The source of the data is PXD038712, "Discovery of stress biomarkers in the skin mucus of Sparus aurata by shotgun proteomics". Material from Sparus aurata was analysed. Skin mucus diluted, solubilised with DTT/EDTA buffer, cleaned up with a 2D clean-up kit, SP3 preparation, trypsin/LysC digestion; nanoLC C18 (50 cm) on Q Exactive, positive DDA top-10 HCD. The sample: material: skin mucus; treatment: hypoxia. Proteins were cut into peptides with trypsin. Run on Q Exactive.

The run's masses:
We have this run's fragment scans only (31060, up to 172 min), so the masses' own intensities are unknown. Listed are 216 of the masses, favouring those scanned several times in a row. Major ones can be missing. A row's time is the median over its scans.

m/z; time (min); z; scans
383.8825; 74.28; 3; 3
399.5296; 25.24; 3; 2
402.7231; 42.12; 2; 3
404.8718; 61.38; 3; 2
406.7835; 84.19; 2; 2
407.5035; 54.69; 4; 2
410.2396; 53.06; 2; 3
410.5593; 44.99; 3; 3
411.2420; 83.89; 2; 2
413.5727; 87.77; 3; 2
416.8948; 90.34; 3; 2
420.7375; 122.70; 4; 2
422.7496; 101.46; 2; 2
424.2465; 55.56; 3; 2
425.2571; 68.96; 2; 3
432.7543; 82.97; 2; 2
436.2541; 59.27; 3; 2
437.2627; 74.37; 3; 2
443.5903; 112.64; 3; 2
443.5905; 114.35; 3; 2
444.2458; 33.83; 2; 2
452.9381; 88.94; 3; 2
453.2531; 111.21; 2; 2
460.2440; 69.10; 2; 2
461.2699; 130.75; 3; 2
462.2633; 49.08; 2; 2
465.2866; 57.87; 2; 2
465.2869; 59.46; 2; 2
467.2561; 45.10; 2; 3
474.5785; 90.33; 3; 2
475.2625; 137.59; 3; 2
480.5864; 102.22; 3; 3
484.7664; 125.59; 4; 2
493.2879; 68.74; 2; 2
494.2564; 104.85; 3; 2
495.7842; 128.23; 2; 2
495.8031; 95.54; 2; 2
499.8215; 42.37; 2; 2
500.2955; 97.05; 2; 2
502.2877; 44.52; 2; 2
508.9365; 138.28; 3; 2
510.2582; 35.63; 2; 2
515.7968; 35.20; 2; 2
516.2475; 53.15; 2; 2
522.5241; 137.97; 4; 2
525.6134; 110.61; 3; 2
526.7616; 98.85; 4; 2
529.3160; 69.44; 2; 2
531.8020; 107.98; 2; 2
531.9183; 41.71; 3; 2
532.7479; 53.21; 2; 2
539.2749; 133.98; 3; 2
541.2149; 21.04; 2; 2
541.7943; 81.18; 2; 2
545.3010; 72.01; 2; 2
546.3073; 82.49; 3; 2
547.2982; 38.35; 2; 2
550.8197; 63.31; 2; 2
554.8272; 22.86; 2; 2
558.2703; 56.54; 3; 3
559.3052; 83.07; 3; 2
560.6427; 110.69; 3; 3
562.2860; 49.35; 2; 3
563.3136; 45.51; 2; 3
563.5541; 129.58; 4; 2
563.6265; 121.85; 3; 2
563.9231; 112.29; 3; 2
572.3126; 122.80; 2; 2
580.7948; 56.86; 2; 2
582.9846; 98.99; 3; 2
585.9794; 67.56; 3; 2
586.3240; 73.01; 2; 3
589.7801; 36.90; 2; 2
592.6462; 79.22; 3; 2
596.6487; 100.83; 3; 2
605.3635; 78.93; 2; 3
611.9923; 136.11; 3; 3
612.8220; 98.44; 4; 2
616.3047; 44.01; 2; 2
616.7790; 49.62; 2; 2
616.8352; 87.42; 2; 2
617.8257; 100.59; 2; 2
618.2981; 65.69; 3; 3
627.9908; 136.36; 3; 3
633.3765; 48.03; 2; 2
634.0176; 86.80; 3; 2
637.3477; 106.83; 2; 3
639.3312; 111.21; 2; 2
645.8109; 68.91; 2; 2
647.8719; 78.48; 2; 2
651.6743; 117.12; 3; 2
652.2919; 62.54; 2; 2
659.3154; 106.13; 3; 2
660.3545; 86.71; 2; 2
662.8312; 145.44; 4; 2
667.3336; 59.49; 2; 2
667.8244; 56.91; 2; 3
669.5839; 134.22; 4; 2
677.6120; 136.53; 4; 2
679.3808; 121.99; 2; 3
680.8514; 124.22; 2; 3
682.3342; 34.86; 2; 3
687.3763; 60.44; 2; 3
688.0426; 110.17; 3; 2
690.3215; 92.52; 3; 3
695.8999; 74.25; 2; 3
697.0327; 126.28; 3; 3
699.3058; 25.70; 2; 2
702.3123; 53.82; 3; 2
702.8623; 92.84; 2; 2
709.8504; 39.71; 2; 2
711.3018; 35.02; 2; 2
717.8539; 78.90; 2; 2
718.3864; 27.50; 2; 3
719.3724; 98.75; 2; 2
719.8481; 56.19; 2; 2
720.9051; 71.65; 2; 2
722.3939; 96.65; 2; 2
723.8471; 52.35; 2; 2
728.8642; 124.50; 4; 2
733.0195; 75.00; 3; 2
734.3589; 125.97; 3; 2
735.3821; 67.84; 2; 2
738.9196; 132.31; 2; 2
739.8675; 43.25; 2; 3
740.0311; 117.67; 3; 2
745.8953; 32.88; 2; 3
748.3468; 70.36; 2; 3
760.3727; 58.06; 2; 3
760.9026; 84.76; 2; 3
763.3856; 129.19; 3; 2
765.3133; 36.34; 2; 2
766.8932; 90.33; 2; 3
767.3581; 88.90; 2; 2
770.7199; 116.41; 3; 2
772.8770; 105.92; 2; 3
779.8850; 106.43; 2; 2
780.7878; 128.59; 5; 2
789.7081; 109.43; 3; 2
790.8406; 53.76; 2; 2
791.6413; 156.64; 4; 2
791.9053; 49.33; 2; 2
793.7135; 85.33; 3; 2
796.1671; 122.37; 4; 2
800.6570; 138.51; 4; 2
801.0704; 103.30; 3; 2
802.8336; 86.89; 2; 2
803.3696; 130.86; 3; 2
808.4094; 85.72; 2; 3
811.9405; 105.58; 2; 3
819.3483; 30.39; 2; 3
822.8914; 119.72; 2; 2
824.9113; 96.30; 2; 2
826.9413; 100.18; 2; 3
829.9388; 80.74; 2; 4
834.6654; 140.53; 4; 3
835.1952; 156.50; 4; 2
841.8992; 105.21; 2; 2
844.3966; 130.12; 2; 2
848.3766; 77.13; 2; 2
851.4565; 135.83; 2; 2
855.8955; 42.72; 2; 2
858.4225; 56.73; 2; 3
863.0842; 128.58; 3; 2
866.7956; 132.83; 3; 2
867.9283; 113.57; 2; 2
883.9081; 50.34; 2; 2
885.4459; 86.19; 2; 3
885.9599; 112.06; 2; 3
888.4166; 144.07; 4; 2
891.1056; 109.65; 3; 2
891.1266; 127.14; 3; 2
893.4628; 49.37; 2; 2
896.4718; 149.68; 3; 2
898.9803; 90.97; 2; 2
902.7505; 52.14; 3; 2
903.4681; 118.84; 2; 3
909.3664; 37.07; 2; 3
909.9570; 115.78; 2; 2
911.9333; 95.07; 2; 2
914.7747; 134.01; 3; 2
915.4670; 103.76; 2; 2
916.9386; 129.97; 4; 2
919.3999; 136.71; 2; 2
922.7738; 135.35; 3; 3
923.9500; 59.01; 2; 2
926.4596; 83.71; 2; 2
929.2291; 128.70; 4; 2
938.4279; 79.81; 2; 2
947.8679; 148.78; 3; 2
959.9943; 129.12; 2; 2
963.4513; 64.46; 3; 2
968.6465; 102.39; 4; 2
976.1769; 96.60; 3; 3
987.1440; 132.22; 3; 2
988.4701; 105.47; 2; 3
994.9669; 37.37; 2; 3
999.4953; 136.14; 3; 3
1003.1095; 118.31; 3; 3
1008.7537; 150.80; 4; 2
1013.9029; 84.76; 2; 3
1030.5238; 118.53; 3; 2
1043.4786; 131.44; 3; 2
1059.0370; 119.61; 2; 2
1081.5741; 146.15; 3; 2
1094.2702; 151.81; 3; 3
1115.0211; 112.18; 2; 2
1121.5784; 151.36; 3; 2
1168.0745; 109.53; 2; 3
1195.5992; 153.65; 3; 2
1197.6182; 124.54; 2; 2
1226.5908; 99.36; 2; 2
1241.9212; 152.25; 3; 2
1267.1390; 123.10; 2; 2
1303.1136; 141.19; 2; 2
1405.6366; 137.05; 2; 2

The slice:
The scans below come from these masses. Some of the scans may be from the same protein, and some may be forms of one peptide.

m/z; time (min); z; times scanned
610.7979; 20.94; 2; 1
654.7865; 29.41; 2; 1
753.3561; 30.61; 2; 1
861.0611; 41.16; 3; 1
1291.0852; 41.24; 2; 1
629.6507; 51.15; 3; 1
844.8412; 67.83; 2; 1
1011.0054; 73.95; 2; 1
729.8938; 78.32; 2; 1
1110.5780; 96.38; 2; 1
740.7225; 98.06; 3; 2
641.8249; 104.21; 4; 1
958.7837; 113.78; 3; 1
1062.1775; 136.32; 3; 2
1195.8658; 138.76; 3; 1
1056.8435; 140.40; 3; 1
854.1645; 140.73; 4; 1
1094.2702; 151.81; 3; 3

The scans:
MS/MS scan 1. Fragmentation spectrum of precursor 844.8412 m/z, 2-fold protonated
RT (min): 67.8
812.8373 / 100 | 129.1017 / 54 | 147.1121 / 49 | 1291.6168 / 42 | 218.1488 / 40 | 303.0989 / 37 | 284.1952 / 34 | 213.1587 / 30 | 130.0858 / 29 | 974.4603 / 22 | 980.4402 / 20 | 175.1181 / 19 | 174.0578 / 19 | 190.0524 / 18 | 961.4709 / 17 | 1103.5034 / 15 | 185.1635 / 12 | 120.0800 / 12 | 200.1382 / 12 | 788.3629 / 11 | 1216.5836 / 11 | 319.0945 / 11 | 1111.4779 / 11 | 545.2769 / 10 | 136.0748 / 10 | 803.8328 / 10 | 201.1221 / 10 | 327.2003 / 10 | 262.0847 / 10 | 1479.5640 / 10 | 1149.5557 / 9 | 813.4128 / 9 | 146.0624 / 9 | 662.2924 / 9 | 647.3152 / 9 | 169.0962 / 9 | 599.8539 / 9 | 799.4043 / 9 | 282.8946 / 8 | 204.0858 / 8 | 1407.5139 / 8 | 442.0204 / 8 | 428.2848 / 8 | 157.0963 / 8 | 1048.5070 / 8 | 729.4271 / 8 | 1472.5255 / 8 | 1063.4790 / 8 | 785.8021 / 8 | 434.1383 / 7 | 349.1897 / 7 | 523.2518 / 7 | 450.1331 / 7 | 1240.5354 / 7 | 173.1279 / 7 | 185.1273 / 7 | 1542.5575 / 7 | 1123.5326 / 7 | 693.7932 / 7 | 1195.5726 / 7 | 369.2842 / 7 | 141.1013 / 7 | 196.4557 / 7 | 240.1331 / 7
Peptide matches:
1) (ac)-MEM(ox)QMGERDSSMAK, probability 60%
2) (ac)-MEMQM(ox)GERDSSMAK, probability 35%
The site of the modification is ambiguous.
Source protein: Junction plakoglobin a (JUP, A0A671TTF4)
Ions assigned for the first candidate:
* 129.10 = y1-H2O
* 130.09 = y1-NH3
* 146.06 = a1
* 147.11 = y1
* 174.06 = b1
* 200.14 = y2-H2O
* 201.12 = y2-NH3
* 218.15 = y2
* 303.10 = b2
* 349.19 = y3
* 450.13 = b3
* 523.25 = y5
* 693.79 = y12++
* 812.84 = precursor-CH4SO++
* 980.44 = y9
* 1111.48 = y10
* 1542.56 = b13
Further peaks fit a co-eluting peptide: LVNM(ox)LESVQDNQQR (2+), giving y1 175.12, b2 213.16, b3 327.20, y4 545.28, y6 788.36, y8 974.46, y9 1103.50, y10 1216.58

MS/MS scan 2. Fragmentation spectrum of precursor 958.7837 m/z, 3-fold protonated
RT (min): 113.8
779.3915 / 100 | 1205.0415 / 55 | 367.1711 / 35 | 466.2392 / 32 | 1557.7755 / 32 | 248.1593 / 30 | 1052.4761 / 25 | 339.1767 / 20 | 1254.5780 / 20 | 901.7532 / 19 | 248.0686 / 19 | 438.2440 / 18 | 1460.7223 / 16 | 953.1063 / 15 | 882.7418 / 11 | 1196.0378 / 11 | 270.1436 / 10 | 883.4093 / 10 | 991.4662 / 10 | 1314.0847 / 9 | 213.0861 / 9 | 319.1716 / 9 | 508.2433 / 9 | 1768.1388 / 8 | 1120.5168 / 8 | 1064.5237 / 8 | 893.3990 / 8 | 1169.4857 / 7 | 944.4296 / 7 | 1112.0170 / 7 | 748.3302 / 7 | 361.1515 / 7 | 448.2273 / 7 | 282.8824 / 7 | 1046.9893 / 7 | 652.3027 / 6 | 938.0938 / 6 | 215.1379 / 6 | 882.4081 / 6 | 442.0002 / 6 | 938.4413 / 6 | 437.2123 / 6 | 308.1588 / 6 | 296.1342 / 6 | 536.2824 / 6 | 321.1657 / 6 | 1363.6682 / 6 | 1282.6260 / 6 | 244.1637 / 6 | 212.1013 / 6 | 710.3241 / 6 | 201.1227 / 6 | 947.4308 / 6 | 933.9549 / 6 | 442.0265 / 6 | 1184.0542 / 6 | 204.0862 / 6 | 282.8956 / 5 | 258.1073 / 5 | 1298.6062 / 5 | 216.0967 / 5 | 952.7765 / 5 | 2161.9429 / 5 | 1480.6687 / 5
Peptide matches:
1) ATGHVGEMEQEISLLRDDQEQMETK, probability 90%
Source protein: CAP-Gly domain containing linker protein 1 (CLIP1, A0A671VVG4)
Ions assigned:
* 212.10 = b3-H2O
* 248.16 = y2
* 296.13 = internal-TGH
* 339.18 = a4
* 367.17 = b4
* 438.24 = a5
* 448.23 = b5-H2O
* 466.24 = b5
* 508.24 = y4
* 652.30 = b7
* 882.41 = y22+++
* 882.74 = y22+++ isotope
* 893.40 = y7
* 933.95 = b17++
* 952.78 = precursor-H2O+++
* 953.11 = precursor-NH3+++
* 991.47 = b18++
* 1046.99 = b19-NH3++
* 1112.02 = y18++
* 1169.49 = b11
* 1184.05 = b21++
* 1196.04 = y20-H2O++
* 1205.04 = y20++
* 1254.58 = y21++
* 1314.08 = b23++
Further peaks fit a co-eluting peptide: SC(cam)LPPDALTDVEMTQIK (2+), giving b2 248.07, b3 361.15, y9 1064.52, y12 1363.67, y13 1460.72, y14 1557.78

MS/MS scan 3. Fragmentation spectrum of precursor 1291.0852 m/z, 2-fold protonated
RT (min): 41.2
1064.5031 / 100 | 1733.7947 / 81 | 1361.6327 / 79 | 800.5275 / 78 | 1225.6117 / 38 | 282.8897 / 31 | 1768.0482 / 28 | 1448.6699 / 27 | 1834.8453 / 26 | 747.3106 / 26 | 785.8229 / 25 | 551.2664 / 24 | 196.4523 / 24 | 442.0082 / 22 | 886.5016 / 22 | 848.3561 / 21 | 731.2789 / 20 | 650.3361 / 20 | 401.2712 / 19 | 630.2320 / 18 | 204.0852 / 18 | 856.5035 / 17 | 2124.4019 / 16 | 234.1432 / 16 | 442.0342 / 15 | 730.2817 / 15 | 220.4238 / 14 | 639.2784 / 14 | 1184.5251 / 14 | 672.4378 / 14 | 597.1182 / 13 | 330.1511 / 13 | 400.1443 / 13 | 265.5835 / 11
Peptide matches:
1) VTTDSNETPTSSPAEPTSEVSTESK, probability 90%
Source protein: Protein FAM83H-like (fam83ha, A0A671XJY7)
Ions assigned:
* 234.14 = y2
* 551.27 = y5
* 650.34 = y6
* 730.28 = b7-NH3
* 747.31 = b7
* 848.36 = b8
* 1064.50 = y10
* 1361.63 = y13
* 1448.67 = y14
* 1733.79 = y17
* 1834.85 = y18

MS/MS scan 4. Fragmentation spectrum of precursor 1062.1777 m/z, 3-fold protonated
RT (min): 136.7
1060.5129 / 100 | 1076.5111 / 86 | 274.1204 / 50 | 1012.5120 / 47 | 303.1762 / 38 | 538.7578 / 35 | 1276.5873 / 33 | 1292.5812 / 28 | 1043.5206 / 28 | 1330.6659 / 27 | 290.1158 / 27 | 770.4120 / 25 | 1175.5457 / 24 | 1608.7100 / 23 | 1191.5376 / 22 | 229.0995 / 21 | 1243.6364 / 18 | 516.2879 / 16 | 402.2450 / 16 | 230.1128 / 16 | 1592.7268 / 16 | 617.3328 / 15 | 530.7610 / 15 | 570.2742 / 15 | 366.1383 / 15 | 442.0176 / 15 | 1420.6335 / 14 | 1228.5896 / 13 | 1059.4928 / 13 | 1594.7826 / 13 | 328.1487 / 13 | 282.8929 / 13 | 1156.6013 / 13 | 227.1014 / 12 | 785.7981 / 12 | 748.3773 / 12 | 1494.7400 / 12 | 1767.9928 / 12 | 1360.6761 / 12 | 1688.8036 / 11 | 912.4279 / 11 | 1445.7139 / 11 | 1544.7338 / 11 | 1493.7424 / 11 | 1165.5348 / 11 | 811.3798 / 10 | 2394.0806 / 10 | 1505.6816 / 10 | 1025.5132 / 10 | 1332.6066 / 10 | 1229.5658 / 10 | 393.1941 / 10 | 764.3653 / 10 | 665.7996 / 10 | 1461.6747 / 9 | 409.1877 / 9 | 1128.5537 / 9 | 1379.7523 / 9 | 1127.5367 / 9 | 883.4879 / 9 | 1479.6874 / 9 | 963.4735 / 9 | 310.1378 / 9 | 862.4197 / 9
Peptide matches:
1) AAM(ox)FPETLETGTTILSTQTDPSQMTNVQR, probability 50%
2) AAMFPETLETGTTILSTQTDPSQM(ox)TNVQR, probability 40%
The site of the modification is ambiguous.
Source protein: Junction plakoglobin a (JUP, A0A671TTF4)
Ions assigned for the first candidate:
* 290.12 = b3
* 303.18 = y2
* 310.14 = internal-PET-H2O
* 328.15 = internal-PET
* 402.25 = y3
* 516.29 = y4
* 530.76 = y9++
* 570.27 = internal-PETLE
* 617.33 = y5
* 748.38 = y6
* 963.47 = y8
* 1060.51 = y9
* 1175.55 = y10
* 1276.59 = y11
* 1461.67 = b14-H2O
* 1479.69 = b14
* 1505.68 = y13
* 1592.73 = y14
* 1688.80 = y15-NH3

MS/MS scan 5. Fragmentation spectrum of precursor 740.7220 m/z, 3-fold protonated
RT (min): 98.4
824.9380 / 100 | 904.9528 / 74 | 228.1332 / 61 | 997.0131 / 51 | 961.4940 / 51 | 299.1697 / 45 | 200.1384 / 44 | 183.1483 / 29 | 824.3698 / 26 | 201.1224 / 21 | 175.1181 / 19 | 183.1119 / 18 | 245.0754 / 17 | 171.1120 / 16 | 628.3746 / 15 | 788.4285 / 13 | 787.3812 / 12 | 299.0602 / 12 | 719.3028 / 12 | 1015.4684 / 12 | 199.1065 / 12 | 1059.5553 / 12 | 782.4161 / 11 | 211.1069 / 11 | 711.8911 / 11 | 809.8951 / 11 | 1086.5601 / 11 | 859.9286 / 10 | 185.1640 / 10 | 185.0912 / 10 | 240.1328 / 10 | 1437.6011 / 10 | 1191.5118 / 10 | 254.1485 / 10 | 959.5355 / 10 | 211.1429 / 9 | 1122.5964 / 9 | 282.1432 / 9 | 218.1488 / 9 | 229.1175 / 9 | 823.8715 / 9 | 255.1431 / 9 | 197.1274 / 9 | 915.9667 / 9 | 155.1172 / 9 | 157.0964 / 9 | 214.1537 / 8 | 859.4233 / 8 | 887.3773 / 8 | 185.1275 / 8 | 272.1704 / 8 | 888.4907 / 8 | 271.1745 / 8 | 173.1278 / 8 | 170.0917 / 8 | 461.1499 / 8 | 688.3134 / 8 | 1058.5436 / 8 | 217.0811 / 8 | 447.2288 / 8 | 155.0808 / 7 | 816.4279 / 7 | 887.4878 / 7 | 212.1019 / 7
Peptide matches:
1) NLALC(cam)PENQAPLRDSGVIPR, probability 90%
Source protein: Junction plakoglobin a (JUP, A0A671TTF4)
Ions assigned:
* 157.10 = internal-GV
* 175.12 = y1
* 183.15 = internal-PL-CO
* 185.13 = internal-LA
* 200.14 = a2
* 211.11 = b2-NH3
* 211.14 = internal-PL
* 228.13 = b2
* 255.14 = y2-NH3
* 271.17 = y5++
* 272.17 = y2
* 282.14 = b3-NH3
* 299.17 = b3
* 628.37 = y6
* 711.89 = y13++
* 816.43 = y15-NH3++
* 824.94 = y15++
* 904.95 = y16++
* 961.49 = y17++
* 997.01 = y18++

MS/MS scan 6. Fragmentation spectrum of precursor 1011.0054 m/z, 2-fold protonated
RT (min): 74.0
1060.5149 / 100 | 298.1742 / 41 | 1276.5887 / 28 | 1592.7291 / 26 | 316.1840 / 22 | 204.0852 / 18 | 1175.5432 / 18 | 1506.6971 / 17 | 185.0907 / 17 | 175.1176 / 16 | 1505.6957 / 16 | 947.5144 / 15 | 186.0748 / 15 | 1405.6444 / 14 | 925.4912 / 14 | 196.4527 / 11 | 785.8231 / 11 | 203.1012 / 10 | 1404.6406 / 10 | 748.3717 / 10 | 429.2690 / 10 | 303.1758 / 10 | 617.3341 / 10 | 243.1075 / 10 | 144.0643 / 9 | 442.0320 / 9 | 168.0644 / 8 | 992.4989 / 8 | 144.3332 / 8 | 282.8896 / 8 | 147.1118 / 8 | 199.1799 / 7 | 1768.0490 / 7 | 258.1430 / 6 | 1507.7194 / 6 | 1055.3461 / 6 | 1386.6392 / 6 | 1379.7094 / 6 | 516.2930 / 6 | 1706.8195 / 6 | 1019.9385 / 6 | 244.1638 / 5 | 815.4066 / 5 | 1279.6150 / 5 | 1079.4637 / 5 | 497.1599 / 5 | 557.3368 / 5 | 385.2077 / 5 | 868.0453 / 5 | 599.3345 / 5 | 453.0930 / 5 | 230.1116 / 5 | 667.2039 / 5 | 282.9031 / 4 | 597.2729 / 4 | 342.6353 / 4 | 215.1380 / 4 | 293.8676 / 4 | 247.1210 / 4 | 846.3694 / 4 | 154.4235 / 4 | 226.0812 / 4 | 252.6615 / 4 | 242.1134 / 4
Peptide matches:
1) TTILSTQTDPSQMTNVQR, probability 99%
Source protein: Junction plakoglobin a (JUP, A0A671TTF4)
Ions assigned:
* 175.12 = y1
* 185.09 = b2-H2O
* 203.10 = b2
* 215.14 = internal-TI
* 230.11 = internal-TQ
* 298.17 = b3-H2O
* 303.18 = y2
* 316.18 = b3
* 429.27 = b4
* 516.29 = b5
* 599.33 = b6-H2O
* 617.33 = y5
* 748.37 = y6
* 1060.51 = y9
* 1175.54 = y10
* 1276.59 = y11
* 1386.64 = b13-H2O
* 1404.64 = b13
* 1405.64 = b13 isotope
* 1505.70 = b14
* 1506.70 = b14 isotope
* 1592.73 = y14

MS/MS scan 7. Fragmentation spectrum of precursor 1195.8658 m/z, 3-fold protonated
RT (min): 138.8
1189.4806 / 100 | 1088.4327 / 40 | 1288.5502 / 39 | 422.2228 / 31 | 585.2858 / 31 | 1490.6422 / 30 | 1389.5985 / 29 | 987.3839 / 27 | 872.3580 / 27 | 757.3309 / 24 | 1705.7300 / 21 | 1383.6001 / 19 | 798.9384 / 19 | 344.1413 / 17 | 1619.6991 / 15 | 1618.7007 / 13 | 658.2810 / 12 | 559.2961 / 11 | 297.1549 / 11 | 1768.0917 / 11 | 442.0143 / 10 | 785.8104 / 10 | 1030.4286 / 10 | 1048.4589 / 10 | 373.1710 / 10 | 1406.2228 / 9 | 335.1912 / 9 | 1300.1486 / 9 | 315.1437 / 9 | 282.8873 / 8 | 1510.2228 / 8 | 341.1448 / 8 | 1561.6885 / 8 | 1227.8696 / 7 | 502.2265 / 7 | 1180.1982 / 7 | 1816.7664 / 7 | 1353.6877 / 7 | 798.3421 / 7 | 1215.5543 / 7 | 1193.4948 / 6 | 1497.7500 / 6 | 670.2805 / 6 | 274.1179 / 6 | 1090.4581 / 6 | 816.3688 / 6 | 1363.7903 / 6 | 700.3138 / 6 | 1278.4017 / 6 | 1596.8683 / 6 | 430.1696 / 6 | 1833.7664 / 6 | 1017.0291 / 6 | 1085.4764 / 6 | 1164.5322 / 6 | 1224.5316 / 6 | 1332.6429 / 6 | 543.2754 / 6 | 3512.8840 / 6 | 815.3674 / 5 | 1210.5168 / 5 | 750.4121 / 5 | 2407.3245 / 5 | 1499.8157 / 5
Peptide matches:
1) VEDWQR(cit)TMYGLDSGIQSGATTVTTDDGDYSTSK, probability 90%
Source protein: Junction plakoglobin a (JUP, A0A671TTF4)
Ions assigned:
* 315.14 = internal-WQ
* 335.19 = y3
* 344.14 = b3
* 373.17 = internal-GLDS
* 422.22 = y4
* 430.17 = internal-DWQ
* 585.29 = y5
* 658.28 = b5
* 700.31 = y6
* 757.33 = y7
* 798.34 = b6-NH3
* 815.37 = b6
* 872.36 = y8
* 987.38 = y9
* 1030.43 = b8-NH3
* 1048.46 = b19++
* 1088.43 = y10
* 1189.48 = y11
* 1193.49 = b9-NH3
* 1210.52 = b9
* 1288.55 = y12
* 1389.60 = y13
* 1490.64 = y14
* 1561.69 = y15
* 1618.70 = y16
* 1619.70 = y16 isotope
* 1705.73 = y17
* 1816.77 = y18-NH3

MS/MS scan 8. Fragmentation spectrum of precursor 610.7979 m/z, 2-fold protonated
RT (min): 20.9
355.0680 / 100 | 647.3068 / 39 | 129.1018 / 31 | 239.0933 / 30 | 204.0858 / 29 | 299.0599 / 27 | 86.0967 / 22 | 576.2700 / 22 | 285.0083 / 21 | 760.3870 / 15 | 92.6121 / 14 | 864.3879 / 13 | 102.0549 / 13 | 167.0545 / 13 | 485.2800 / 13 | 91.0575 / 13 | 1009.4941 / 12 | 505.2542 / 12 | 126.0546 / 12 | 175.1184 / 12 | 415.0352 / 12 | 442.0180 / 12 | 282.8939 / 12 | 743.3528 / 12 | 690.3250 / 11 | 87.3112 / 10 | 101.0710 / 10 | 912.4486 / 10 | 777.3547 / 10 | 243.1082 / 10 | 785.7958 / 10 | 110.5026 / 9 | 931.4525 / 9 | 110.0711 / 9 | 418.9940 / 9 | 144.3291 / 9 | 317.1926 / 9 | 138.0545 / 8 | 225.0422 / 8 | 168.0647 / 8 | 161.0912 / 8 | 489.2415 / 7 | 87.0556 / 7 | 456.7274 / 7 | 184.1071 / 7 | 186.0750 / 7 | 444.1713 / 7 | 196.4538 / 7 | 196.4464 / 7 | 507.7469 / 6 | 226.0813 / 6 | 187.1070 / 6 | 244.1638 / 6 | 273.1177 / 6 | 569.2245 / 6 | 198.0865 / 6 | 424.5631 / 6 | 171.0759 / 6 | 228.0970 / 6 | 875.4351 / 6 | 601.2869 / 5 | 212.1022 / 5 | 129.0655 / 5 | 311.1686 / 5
Peptide matches:
1) TSTGNLASGDAAR, probability 99%
Source protein: Synaptogyrin (SYNGR2, A0A671YRT8)
Ions assigned:
* 86.10 = L/I immonium
* 87.06 = N immonium
* 161.09 = a2
* 171.08 = b2-H2O
* 175.12 = y1
* 317.19 = y3
* 444.17 = b5-NH3
* 489.24 = y5
* 507.75 = y11-H2O++
* 576.27 = y6
* 647.31 = y7
* 743.35 = y8-NH3
* 760.39 = y8
* 931.45 = y10

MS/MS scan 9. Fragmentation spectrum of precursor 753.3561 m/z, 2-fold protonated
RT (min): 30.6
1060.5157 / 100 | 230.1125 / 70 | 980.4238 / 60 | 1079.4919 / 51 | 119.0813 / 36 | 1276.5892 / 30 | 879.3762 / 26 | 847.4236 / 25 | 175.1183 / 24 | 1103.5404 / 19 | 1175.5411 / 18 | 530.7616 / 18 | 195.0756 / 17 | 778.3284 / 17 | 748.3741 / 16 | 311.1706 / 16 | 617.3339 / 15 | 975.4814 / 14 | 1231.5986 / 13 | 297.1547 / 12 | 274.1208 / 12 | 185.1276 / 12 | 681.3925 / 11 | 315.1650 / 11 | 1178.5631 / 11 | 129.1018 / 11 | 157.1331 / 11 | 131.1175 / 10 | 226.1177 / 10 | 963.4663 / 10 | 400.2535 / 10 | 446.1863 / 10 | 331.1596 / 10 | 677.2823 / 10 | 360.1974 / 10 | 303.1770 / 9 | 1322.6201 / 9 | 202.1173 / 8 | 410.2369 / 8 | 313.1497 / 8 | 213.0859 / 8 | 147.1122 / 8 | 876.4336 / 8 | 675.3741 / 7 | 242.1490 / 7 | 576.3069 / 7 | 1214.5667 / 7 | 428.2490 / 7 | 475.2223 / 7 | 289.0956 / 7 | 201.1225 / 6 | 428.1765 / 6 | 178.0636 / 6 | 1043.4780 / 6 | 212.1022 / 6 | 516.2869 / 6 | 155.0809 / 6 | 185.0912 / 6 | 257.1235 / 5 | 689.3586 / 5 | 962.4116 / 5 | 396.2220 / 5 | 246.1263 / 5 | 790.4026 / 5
Compared with scan 6, the neutral mass is about 515.30 Da lighter. Recurring here: scan 6's y1, y2, y5, y6, y9, y10 and y11.
Peptide matches:
1) TQTDPSQMTNVQR, probability 99%
Source protein: Junction plakoglobin a (JUP, A0A671TTF4)
Ions assigned:
* 175.12 = y1
* 185.09 = internal-PS
* 202.12 = a2
* 212.10 = b2-H2O
* 213.09 = b2-NH3
* 230.11 = b2
* 297.15 = internal-TNV-H2O
* 303.18 = y2
* 313.15 = b3-H2O
* 315.17 = internal-TNV
* 331.16 = b3
* 428.18 = b4-H2O
* 446.19 = b4
* 516.29 = y4
* 530.76 = y9++
* 617.33 = y5
* 748.37 = y6
* 876.43 = y7
* 963.47 = y8
* 1060.52 = y9
* 1175.54 = y10
* 1276.59 = y11

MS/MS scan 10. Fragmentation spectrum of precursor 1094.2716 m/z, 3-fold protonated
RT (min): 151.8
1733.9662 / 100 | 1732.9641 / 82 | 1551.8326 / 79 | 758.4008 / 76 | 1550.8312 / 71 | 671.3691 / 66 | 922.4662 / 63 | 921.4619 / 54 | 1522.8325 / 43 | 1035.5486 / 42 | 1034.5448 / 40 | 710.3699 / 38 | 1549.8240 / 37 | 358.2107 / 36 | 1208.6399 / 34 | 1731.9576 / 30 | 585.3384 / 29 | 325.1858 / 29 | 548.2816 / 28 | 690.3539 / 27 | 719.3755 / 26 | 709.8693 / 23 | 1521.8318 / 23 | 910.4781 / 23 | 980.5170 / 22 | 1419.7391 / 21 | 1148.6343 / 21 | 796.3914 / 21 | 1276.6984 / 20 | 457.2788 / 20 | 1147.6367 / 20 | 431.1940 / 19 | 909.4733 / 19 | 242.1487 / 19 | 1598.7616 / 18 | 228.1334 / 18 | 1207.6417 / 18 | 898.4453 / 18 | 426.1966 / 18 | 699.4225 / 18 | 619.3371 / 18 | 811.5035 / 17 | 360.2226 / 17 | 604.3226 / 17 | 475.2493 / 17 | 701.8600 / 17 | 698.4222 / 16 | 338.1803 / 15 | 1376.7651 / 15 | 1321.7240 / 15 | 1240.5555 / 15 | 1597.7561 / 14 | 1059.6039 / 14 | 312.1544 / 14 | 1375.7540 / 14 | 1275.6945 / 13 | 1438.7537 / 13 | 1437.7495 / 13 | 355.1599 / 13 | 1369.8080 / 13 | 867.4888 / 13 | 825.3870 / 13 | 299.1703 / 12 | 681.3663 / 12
Peptide matches:
1) DPINRAEIANLQTIPLFVQLLYSPVDNVK, probability 99%
Source protein: Junction plakoglobin a (JUP, A0A671TTF4)
Ions assigned:
* 299.17 = internal-IAN
* 312.15 = internal-PVD
* 325.19 = internal-PIN
* 358.21 = internal-PLF
* 360.22 = y3
* 426.20 = internal-PVDN
* 457.28 = internal-PLFV
* 475.25 = y4
* 585.34 = internal-PLFVQ
* 604.32 = b11++
* 671.37 = y6
* 681.37 = internal-PINRAE
* 698.42 = internal-PLFVQL
* 709.87 = b13-H2O++
* 710.37 = b13-NH3++
* 758.40 = y7
* 796.39 = b7
* 909.47 = b8
* 921.46 = y8
* 922.47 = y8 isotope
* 980.52 = b9
* 1034.54 = y9
* 1035.55 = y9 isotope
* 1147.64 = y10
* 1148.63 = y10 isotope
* 1207.64 = b11
* 1275.69 = y11
* 1276.70 = y11 isotope
* 1521.83 = y13
* 1549.82 = b14
* 1731.96 = y15

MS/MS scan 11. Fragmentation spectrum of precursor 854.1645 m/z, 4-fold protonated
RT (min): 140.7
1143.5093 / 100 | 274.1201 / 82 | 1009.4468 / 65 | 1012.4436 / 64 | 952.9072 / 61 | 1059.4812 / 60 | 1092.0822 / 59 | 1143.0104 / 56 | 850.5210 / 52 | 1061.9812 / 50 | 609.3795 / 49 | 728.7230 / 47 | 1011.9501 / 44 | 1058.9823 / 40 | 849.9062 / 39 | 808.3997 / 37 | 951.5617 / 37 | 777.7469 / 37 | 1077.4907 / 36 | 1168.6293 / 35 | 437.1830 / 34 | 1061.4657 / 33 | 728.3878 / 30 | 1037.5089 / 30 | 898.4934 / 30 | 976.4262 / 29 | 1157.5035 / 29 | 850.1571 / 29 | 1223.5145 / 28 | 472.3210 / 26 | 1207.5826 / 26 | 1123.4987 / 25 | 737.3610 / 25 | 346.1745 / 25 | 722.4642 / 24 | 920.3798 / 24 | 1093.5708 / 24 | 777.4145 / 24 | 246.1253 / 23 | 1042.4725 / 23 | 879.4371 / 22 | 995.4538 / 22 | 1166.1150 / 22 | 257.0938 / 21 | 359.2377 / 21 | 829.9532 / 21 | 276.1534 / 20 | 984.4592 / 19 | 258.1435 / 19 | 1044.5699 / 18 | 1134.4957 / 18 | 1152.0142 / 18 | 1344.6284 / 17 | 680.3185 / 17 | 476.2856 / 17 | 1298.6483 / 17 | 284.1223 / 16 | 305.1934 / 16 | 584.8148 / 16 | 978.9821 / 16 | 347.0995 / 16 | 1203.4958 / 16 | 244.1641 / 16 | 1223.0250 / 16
Peptide matches:
1) HGSSAQQTYQDGVRMEEIVEGC(cam)TGALHILAR, probability 90%
Source protein: Junction plakoglobin a (JUP, A0A671TTF4)
Ions assigned:
* 305.19 = y5++
* 347.10 = internal-EGC(cam)
* 359.24 = y3
* 472.32 = y4
* 476.29 = y9++
* 584.81 = y11++
* 609.38 = y5
* 722.46 = y6
* 849.91 = precursor-NH3++++
* 850.16 = precursor-NH3++++ isotope
* 850.52 = y8
* 951.56 = y9
* 952.91 = b17++
* 1009.45 = b18++
* 1058.98 = b19++
* 1059.48 = b19++ isotope
* 1123.50 = b20++
* 1143.01 = b21-H2O++
* 1143.51 = b21-NH3++
* 1152.01 = b21++
* 1203.50 = b11
* 1223.03 = b22-H2O++
* 1223.51 = b22-NH3++

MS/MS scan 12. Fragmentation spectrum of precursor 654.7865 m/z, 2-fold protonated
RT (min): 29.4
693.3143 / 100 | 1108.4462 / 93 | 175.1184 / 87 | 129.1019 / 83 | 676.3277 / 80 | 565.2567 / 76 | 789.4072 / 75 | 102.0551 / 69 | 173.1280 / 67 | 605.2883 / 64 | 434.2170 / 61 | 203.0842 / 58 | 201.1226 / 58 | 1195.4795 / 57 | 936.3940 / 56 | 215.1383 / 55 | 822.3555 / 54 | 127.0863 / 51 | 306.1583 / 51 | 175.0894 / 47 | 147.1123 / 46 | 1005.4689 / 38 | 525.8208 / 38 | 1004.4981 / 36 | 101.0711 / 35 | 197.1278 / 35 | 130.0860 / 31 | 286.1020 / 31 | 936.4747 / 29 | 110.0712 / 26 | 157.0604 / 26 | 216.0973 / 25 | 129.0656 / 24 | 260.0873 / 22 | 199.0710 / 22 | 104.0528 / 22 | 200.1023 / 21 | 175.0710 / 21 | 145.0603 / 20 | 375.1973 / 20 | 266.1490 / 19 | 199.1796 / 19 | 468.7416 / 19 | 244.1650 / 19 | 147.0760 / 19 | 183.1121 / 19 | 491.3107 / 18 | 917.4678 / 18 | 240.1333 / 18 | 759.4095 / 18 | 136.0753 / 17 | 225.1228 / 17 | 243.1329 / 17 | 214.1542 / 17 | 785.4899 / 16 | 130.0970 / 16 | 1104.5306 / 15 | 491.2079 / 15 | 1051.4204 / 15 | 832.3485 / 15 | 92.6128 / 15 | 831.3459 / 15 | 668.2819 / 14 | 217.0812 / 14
Peptide matches:
1) LSGDNEQMQMR, probability 99%
Source protein: CAP-Gly domain containing linker protein 1 (CLIP1, A0A671VVG4)
Ions assigned:
* 101.07 = Q immonium
* 102.06 = E immonium
* 104.05 = M immonium
* 173.13 = a2
* 175.12 = y1
* 183.11 = b2-H2O
* 201.12 = b2
* 240.13 = b3-H2O
* 260.09 = internal-SGD
* 306.16 = y2
* 434.22 = y3
* 565.26 = y4
* 693.31 = y5
* 822.36 = y6
* 936.39 = y7
* 1051.42 = y8
* 1108.45 = y9
* 1195.48 = y10

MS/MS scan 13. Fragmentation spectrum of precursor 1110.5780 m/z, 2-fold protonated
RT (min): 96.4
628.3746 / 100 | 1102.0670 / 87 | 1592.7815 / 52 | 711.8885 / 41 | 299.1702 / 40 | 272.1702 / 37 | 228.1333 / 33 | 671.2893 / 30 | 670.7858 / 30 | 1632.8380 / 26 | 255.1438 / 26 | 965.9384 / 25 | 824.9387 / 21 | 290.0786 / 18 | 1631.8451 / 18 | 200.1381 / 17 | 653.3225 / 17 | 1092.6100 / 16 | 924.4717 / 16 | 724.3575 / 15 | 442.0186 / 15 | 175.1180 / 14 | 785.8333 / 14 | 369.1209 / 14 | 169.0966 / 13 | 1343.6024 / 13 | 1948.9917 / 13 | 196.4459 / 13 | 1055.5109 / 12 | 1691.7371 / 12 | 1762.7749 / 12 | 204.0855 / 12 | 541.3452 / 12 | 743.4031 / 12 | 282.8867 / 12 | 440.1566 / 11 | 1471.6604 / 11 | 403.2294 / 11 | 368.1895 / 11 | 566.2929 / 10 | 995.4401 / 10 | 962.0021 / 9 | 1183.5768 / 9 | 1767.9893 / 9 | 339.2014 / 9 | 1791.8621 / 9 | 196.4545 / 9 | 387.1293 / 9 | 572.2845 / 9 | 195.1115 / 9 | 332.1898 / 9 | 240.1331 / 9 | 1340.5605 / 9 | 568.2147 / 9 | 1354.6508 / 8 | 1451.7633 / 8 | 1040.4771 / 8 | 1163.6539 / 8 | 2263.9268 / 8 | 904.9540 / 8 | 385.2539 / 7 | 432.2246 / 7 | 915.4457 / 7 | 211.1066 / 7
Same neutral mass as scan 5, at another charge, but 2 min earlier. The peaks in common include that scan's b2, b3, y1, y2, y6, y13++, y15++ and y16++.
Peptide matches:
1) NLALC(cam)PENQAPLRDSGVIPR, probability 99%
Source protein: Junction plakoglobin a (JUP, A0A671TTF4)
Ions assigned:
* 169.10 = internal-AP
* 175.12 = y1
* 200.14 = a2
* 211.11 = b2-NH3
* 228.13 = b2
* 255.14 = y2-NH3
* 272.17 = y2
* 299.17 = b3
* 369.12 = internal-C(cam)PE-H2O
* 385.25 = y3
* 387.13 = internal-C(cam)PE
* 541.35 = y5
* 572.28 = b5
* 628.37 = y6
* 711.89 = y13++
* 743.40 = y7
* 824.94 = y15++
* 904.95 = y16++
* 1040.48 = b9
* 1092.61 = y10-NH3
* 1102.07 = precursor-NH3++
* 1163.65 = y11-NH3
* 1592.78 = b14
* 1631.85 = y15-NH3
* 1632.84 = y15-NH3 isotope
* 1791.86 = y16-NH3
* 1948.99 = b18

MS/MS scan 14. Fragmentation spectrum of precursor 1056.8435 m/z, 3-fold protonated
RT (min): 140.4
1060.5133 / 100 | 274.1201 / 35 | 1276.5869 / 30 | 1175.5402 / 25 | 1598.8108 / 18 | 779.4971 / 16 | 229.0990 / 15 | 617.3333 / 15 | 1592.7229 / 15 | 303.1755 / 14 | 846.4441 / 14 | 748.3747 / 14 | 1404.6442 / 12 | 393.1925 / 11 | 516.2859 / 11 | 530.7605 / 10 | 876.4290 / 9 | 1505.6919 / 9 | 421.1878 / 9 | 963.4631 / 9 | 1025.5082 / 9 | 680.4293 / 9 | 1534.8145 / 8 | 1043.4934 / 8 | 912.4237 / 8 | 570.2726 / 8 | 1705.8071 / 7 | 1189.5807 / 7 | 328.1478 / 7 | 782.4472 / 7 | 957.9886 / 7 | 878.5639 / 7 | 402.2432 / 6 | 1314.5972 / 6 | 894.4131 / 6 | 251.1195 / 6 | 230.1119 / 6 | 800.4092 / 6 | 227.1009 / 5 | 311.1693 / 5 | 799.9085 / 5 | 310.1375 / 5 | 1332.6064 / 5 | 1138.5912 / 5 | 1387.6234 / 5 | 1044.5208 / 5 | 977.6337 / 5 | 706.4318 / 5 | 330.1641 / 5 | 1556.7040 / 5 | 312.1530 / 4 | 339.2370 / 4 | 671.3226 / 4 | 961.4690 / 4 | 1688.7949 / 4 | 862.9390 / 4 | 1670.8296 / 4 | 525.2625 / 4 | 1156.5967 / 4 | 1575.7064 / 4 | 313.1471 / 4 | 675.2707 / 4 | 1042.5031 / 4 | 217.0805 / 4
Compared with scan 6, the neutral mass is about 1147.51 Da heavier. The peaks in common include scan 6's y2, y5, y6, y9, y10, y11 and y14.
Peptide matches:
1) AAMFPETLETGTTILSTQTDPSQMTNVQR, probability 99%
Source protein: Junction plakoglobin a (JUP, A0A671TTF4)
Ions assigned:
* 217.08 = internal-TD
* 227.10 = internal-PE
* 230.11 = internal-TQ
* 274.12 = b3
* 303.18 = y2
* 310.14 = internal-PET-H2O
* 313.15 = internal-PSQ
* 328.15 = internal-PET
* 393.19 = a4
* 402.24 = y3
* 421.19 = b4
* 516.29 = y4
* 530.76 = y9++
* 570.27 = internal-PETLE
* 617.33 = y5
* 671.32 = internal-PETLET
* 748.37 = y6
* 876.43 = y7
* 963.46 = y8
* 1042.50 = y9-H2O
* 1043.49 = y9-NH3
* 1060.51 = y9
* 1175.54 = y10
* 1276.59 = y11
* 1332.61 = b13-H2O
* 1387.62 = y12-NH3
* 1404.64 = y12
* 1505.69 = y13
* 1575.71 = y14-NH3
* 1592.72 = y14
* 1688.79 = y15-NH3
* 1705.81 = y15

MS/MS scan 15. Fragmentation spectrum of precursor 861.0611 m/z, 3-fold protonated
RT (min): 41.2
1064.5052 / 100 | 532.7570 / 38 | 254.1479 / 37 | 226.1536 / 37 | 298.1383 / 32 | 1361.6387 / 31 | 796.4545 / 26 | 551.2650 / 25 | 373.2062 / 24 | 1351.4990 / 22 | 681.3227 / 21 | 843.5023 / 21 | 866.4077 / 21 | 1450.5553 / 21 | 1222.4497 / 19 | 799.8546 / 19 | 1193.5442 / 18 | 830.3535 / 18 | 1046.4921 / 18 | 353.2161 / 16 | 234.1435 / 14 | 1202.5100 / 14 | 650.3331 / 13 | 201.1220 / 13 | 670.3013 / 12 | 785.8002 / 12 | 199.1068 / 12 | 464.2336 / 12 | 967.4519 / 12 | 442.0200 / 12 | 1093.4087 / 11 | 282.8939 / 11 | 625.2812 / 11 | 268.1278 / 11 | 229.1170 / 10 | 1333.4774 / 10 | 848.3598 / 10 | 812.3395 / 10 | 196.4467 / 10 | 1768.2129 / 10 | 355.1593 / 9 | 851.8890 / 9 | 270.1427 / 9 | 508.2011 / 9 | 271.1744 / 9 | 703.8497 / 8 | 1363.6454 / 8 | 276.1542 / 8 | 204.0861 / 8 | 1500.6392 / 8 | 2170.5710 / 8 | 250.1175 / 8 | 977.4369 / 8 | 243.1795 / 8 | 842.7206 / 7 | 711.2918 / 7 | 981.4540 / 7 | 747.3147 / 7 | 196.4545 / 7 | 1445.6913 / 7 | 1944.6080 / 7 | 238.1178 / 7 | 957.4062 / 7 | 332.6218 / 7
The same neutral mass as scan 3, in a different charge state and at about the same time. Shared peaks include that scan's b7, b8, y2, y5, y6, y10 and y13.
Peptide matches:
1) VTTDSNETPTSSPAEPTSEVSTESK, probability 99%
Source protein: Protein FAM83H-like (fam83ha, A0A671XJY7)
Ions assigned:
* 201.12 = b2
* 234.14 = y2
* 298.14 = internal-PAE
* 464.23 = y4
* 532.76 = y10++
* 551.27 = y5
* 650.33 = y6
* 681.32 = y13++
* 747.31 = b7
* 830.35 = b8-H2O
* 848.36 = b8
* 866.41 = y8
* 967.45 = y9
* 1046.49 = y10-H2O
* 1064.51 = y10
* 1193.54 = y11
* 1202.51 = b12-H2O
* 1361.64 = y13
* 1500.64 = b15-NH3

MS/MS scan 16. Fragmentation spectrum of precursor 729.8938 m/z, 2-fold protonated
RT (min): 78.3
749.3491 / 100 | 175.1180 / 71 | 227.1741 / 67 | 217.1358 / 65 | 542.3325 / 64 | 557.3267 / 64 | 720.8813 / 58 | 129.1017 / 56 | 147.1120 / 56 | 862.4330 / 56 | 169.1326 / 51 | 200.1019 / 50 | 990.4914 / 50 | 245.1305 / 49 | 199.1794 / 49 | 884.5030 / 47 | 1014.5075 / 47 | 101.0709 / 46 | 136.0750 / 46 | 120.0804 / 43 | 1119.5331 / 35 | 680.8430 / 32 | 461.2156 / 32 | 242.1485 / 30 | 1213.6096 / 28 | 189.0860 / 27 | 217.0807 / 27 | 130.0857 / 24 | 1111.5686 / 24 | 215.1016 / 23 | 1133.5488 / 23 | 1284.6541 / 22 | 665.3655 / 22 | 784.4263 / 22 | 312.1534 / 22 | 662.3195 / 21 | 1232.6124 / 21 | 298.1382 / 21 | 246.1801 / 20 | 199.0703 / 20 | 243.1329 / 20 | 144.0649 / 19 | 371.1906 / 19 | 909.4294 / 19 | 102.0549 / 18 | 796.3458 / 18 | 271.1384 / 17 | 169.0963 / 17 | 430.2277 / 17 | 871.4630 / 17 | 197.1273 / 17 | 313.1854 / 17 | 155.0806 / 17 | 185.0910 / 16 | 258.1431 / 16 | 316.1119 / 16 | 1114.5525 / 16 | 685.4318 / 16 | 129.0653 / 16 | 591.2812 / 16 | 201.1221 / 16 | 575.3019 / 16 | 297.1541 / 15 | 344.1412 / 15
Peptide matches:
1) LLLEQISANSQSR, probability 90%
Source protein: Protein FAM83H-like (fam83ha, A0A671XJY7)
Ions assigned:
* 101.07 = Q immonium
* 102.05 = E immonium
* 175.12 = y1
* 199.18 = a2
* 227.17 = b2
* 371.19 = internal-LEQ
* 591.28 = y5
* 662.32 = y6
* 749.35 = y7
* 862.43 = y8
* 990.49 = y9
* 1119.53 = y10
* 1232.61 = y11

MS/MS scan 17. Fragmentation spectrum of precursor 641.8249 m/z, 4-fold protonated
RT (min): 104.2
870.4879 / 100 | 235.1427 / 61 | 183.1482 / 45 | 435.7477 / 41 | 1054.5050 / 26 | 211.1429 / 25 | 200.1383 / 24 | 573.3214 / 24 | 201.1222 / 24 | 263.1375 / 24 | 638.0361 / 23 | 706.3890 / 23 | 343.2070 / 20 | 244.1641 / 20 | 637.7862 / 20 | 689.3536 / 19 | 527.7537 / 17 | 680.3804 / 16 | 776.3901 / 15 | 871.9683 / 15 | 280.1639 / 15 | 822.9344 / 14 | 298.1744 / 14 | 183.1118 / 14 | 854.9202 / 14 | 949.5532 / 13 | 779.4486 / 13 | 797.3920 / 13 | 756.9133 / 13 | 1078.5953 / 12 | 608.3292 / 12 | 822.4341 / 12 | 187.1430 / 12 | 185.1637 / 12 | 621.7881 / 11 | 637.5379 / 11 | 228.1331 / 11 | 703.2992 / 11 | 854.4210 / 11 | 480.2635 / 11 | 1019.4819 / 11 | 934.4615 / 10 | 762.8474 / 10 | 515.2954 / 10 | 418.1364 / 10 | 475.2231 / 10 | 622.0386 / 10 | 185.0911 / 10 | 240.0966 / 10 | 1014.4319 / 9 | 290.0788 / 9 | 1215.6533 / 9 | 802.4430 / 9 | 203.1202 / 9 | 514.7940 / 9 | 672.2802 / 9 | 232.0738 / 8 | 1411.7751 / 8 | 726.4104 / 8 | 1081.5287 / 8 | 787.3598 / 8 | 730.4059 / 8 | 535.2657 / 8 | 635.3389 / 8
Peptide matches:
1) YVAAC(cam)EQVMTPVHEAVVSLHPAR, probability 99%
Source protein: THO complex subunit 2 (THOC2, A0A671YRM5)
Ions assigned:
* 235.14 = a2
* 263.14 = b2
* 280.16 = internal-TPV-H2O
* 298.17 = internal-TPV
* 343.21 = y3
* 418.14 = internal-C(cam)EQ
* 480.26 = y4
* 608.33 = y11++
* 680.38 = y6
* 706.39 = y13++
* 756.91 = y14++
* 779.45 = y7
* 797.39 = b22+++
* 822.43 = y15++
* 822.93 = y15++ isotope
* 871.97 = y16++
* 949.55 = y9
* 1078.60 = y10
* 1215.65 = y11
* 1411.78 = y13

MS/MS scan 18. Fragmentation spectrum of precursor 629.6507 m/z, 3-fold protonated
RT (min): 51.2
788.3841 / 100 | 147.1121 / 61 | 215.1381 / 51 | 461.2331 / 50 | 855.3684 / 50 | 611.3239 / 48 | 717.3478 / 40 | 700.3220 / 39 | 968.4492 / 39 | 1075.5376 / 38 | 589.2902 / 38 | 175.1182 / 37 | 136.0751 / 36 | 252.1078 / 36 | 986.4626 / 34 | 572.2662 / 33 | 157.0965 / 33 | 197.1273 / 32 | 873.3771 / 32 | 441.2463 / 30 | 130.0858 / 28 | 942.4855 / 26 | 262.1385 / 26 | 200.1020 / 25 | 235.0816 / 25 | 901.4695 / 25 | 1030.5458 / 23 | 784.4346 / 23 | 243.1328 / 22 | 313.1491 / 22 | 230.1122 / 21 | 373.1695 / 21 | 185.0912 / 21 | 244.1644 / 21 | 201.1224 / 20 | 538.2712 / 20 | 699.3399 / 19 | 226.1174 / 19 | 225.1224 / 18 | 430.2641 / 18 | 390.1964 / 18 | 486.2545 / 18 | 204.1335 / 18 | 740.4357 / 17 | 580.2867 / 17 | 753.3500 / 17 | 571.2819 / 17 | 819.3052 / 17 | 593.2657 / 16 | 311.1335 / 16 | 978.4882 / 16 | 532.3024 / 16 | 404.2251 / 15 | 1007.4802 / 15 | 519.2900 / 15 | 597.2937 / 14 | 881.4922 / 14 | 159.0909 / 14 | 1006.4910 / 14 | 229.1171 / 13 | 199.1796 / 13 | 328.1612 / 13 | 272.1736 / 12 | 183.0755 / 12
Peptide matches:
1) ELEEKEDILAQQAQDK, probability 99%
Source protein: CAP-Gly domain containing linker protein 1 (CLIP1, A0A671VVG4)
Ions assigned:
* 130.09 = y1-NH3
* 147.11 = y1
* 200.10 = internal-AQ
* 201.12 = internal-DI-CO
* 215.14 = a2
* 225.12 = b2-H2O
* 229.12 = internal-DI
* 243.13 = b2
* 262.14 = y2
* 328.16 = internal-AQQ
* 373.17 = y3-NH3
* 390.20 = y3
* 441.25 = internal-LAQQ
* 461.23 = y4
* 486.25 = internal-KEDI
* 571.28 = y5-H2O
* 572.27 = y5-NH3
* 589.29 = y5
* 699.34 = y6-H2O
* 700.32 = y6-NH3
* 717.35 = y6
* 788.38 = y7
* 855.37 = b7-H2O
* 873.38 = b7
* 901.47 = y8
* 968.45 = b8-H2O
* 986.46 = b8

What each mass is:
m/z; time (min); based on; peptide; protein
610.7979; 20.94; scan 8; TSTGNLASGDAAR; SYNGR2
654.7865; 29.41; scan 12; LSGDNEQMQMR; CLIP1
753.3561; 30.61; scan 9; TQTDPSQMTNVQR; JUP
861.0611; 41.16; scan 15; VTTDSNETPTSSPAEPTSEVSTESK; fam83ha
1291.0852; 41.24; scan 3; VTTDSNETPTSSPAEPTSEVSTESK; fam83ha
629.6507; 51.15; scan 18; ELEEKEDILAQQAQDK; CLIP1
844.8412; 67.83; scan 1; (ac)-MEM(ox)QMGERDSSMAK (site uncertain); JUP
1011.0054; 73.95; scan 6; TTILSTQTDPSQMTNVQR; JUP
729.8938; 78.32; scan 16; LLLEQISANSQSR; fam83ha
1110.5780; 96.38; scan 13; NLALC(cam)PENQAPLRDSGVIPR; JUP
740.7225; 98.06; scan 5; NLALC(cam)PENQAPLRDSGVIPR; JUP
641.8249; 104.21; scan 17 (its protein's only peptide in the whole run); YVAAC(cam)EQVMTPVHEAVVSLHPAR; THOC2 (rests on one peptide)
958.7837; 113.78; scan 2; ATGHVGEMEQEISLLRDDQEQMETK; CLIP1
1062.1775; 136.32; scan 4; AAM(ox)FPETLETGTTILSTQTDPSQMTNVQR (site uncertain); JUP
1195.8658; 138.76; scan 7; VEDWQR(cit)TMYGLDSGIQSGATTVTTDDGDYSTSK; JUP
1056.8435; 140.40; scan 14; AAMFPETLETGTTILSTQTDPSQMTNVQR; JUP
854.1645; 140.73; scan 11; HGSSAQQTYQDGVRMEEIVEGC(cam)TGALHILAR; JUP
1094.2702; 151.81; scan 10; DPINRAEIANLQTIPLFVQLLYSPVDNVK; JUP

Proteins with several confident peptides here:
- Scans 1, 4, 5, 6, 7, 9, 10, 11, 13 and 14: 8 peptides of Junction plakoglobin a (JUP, A0A671TTF4). These scans cover residues 1-47, 74-102, 494-513 and 528-587 of its 724 residues.
- Scans 2, 12 and 18: 3 peptides of CAP-Gly domain containing linker protein 1 (CLIP1, A0A671VVG4). These scans cover residues 375-399, 578-588 and 724-739 of its 2240 residues.
- Scans 3, 15 and 16: 2 peptides of Protein FAM83H-like (fam83ha, A0A671XJY7). These scans cover residues 1338-1362 and 1487-1499 of its 1568 residues.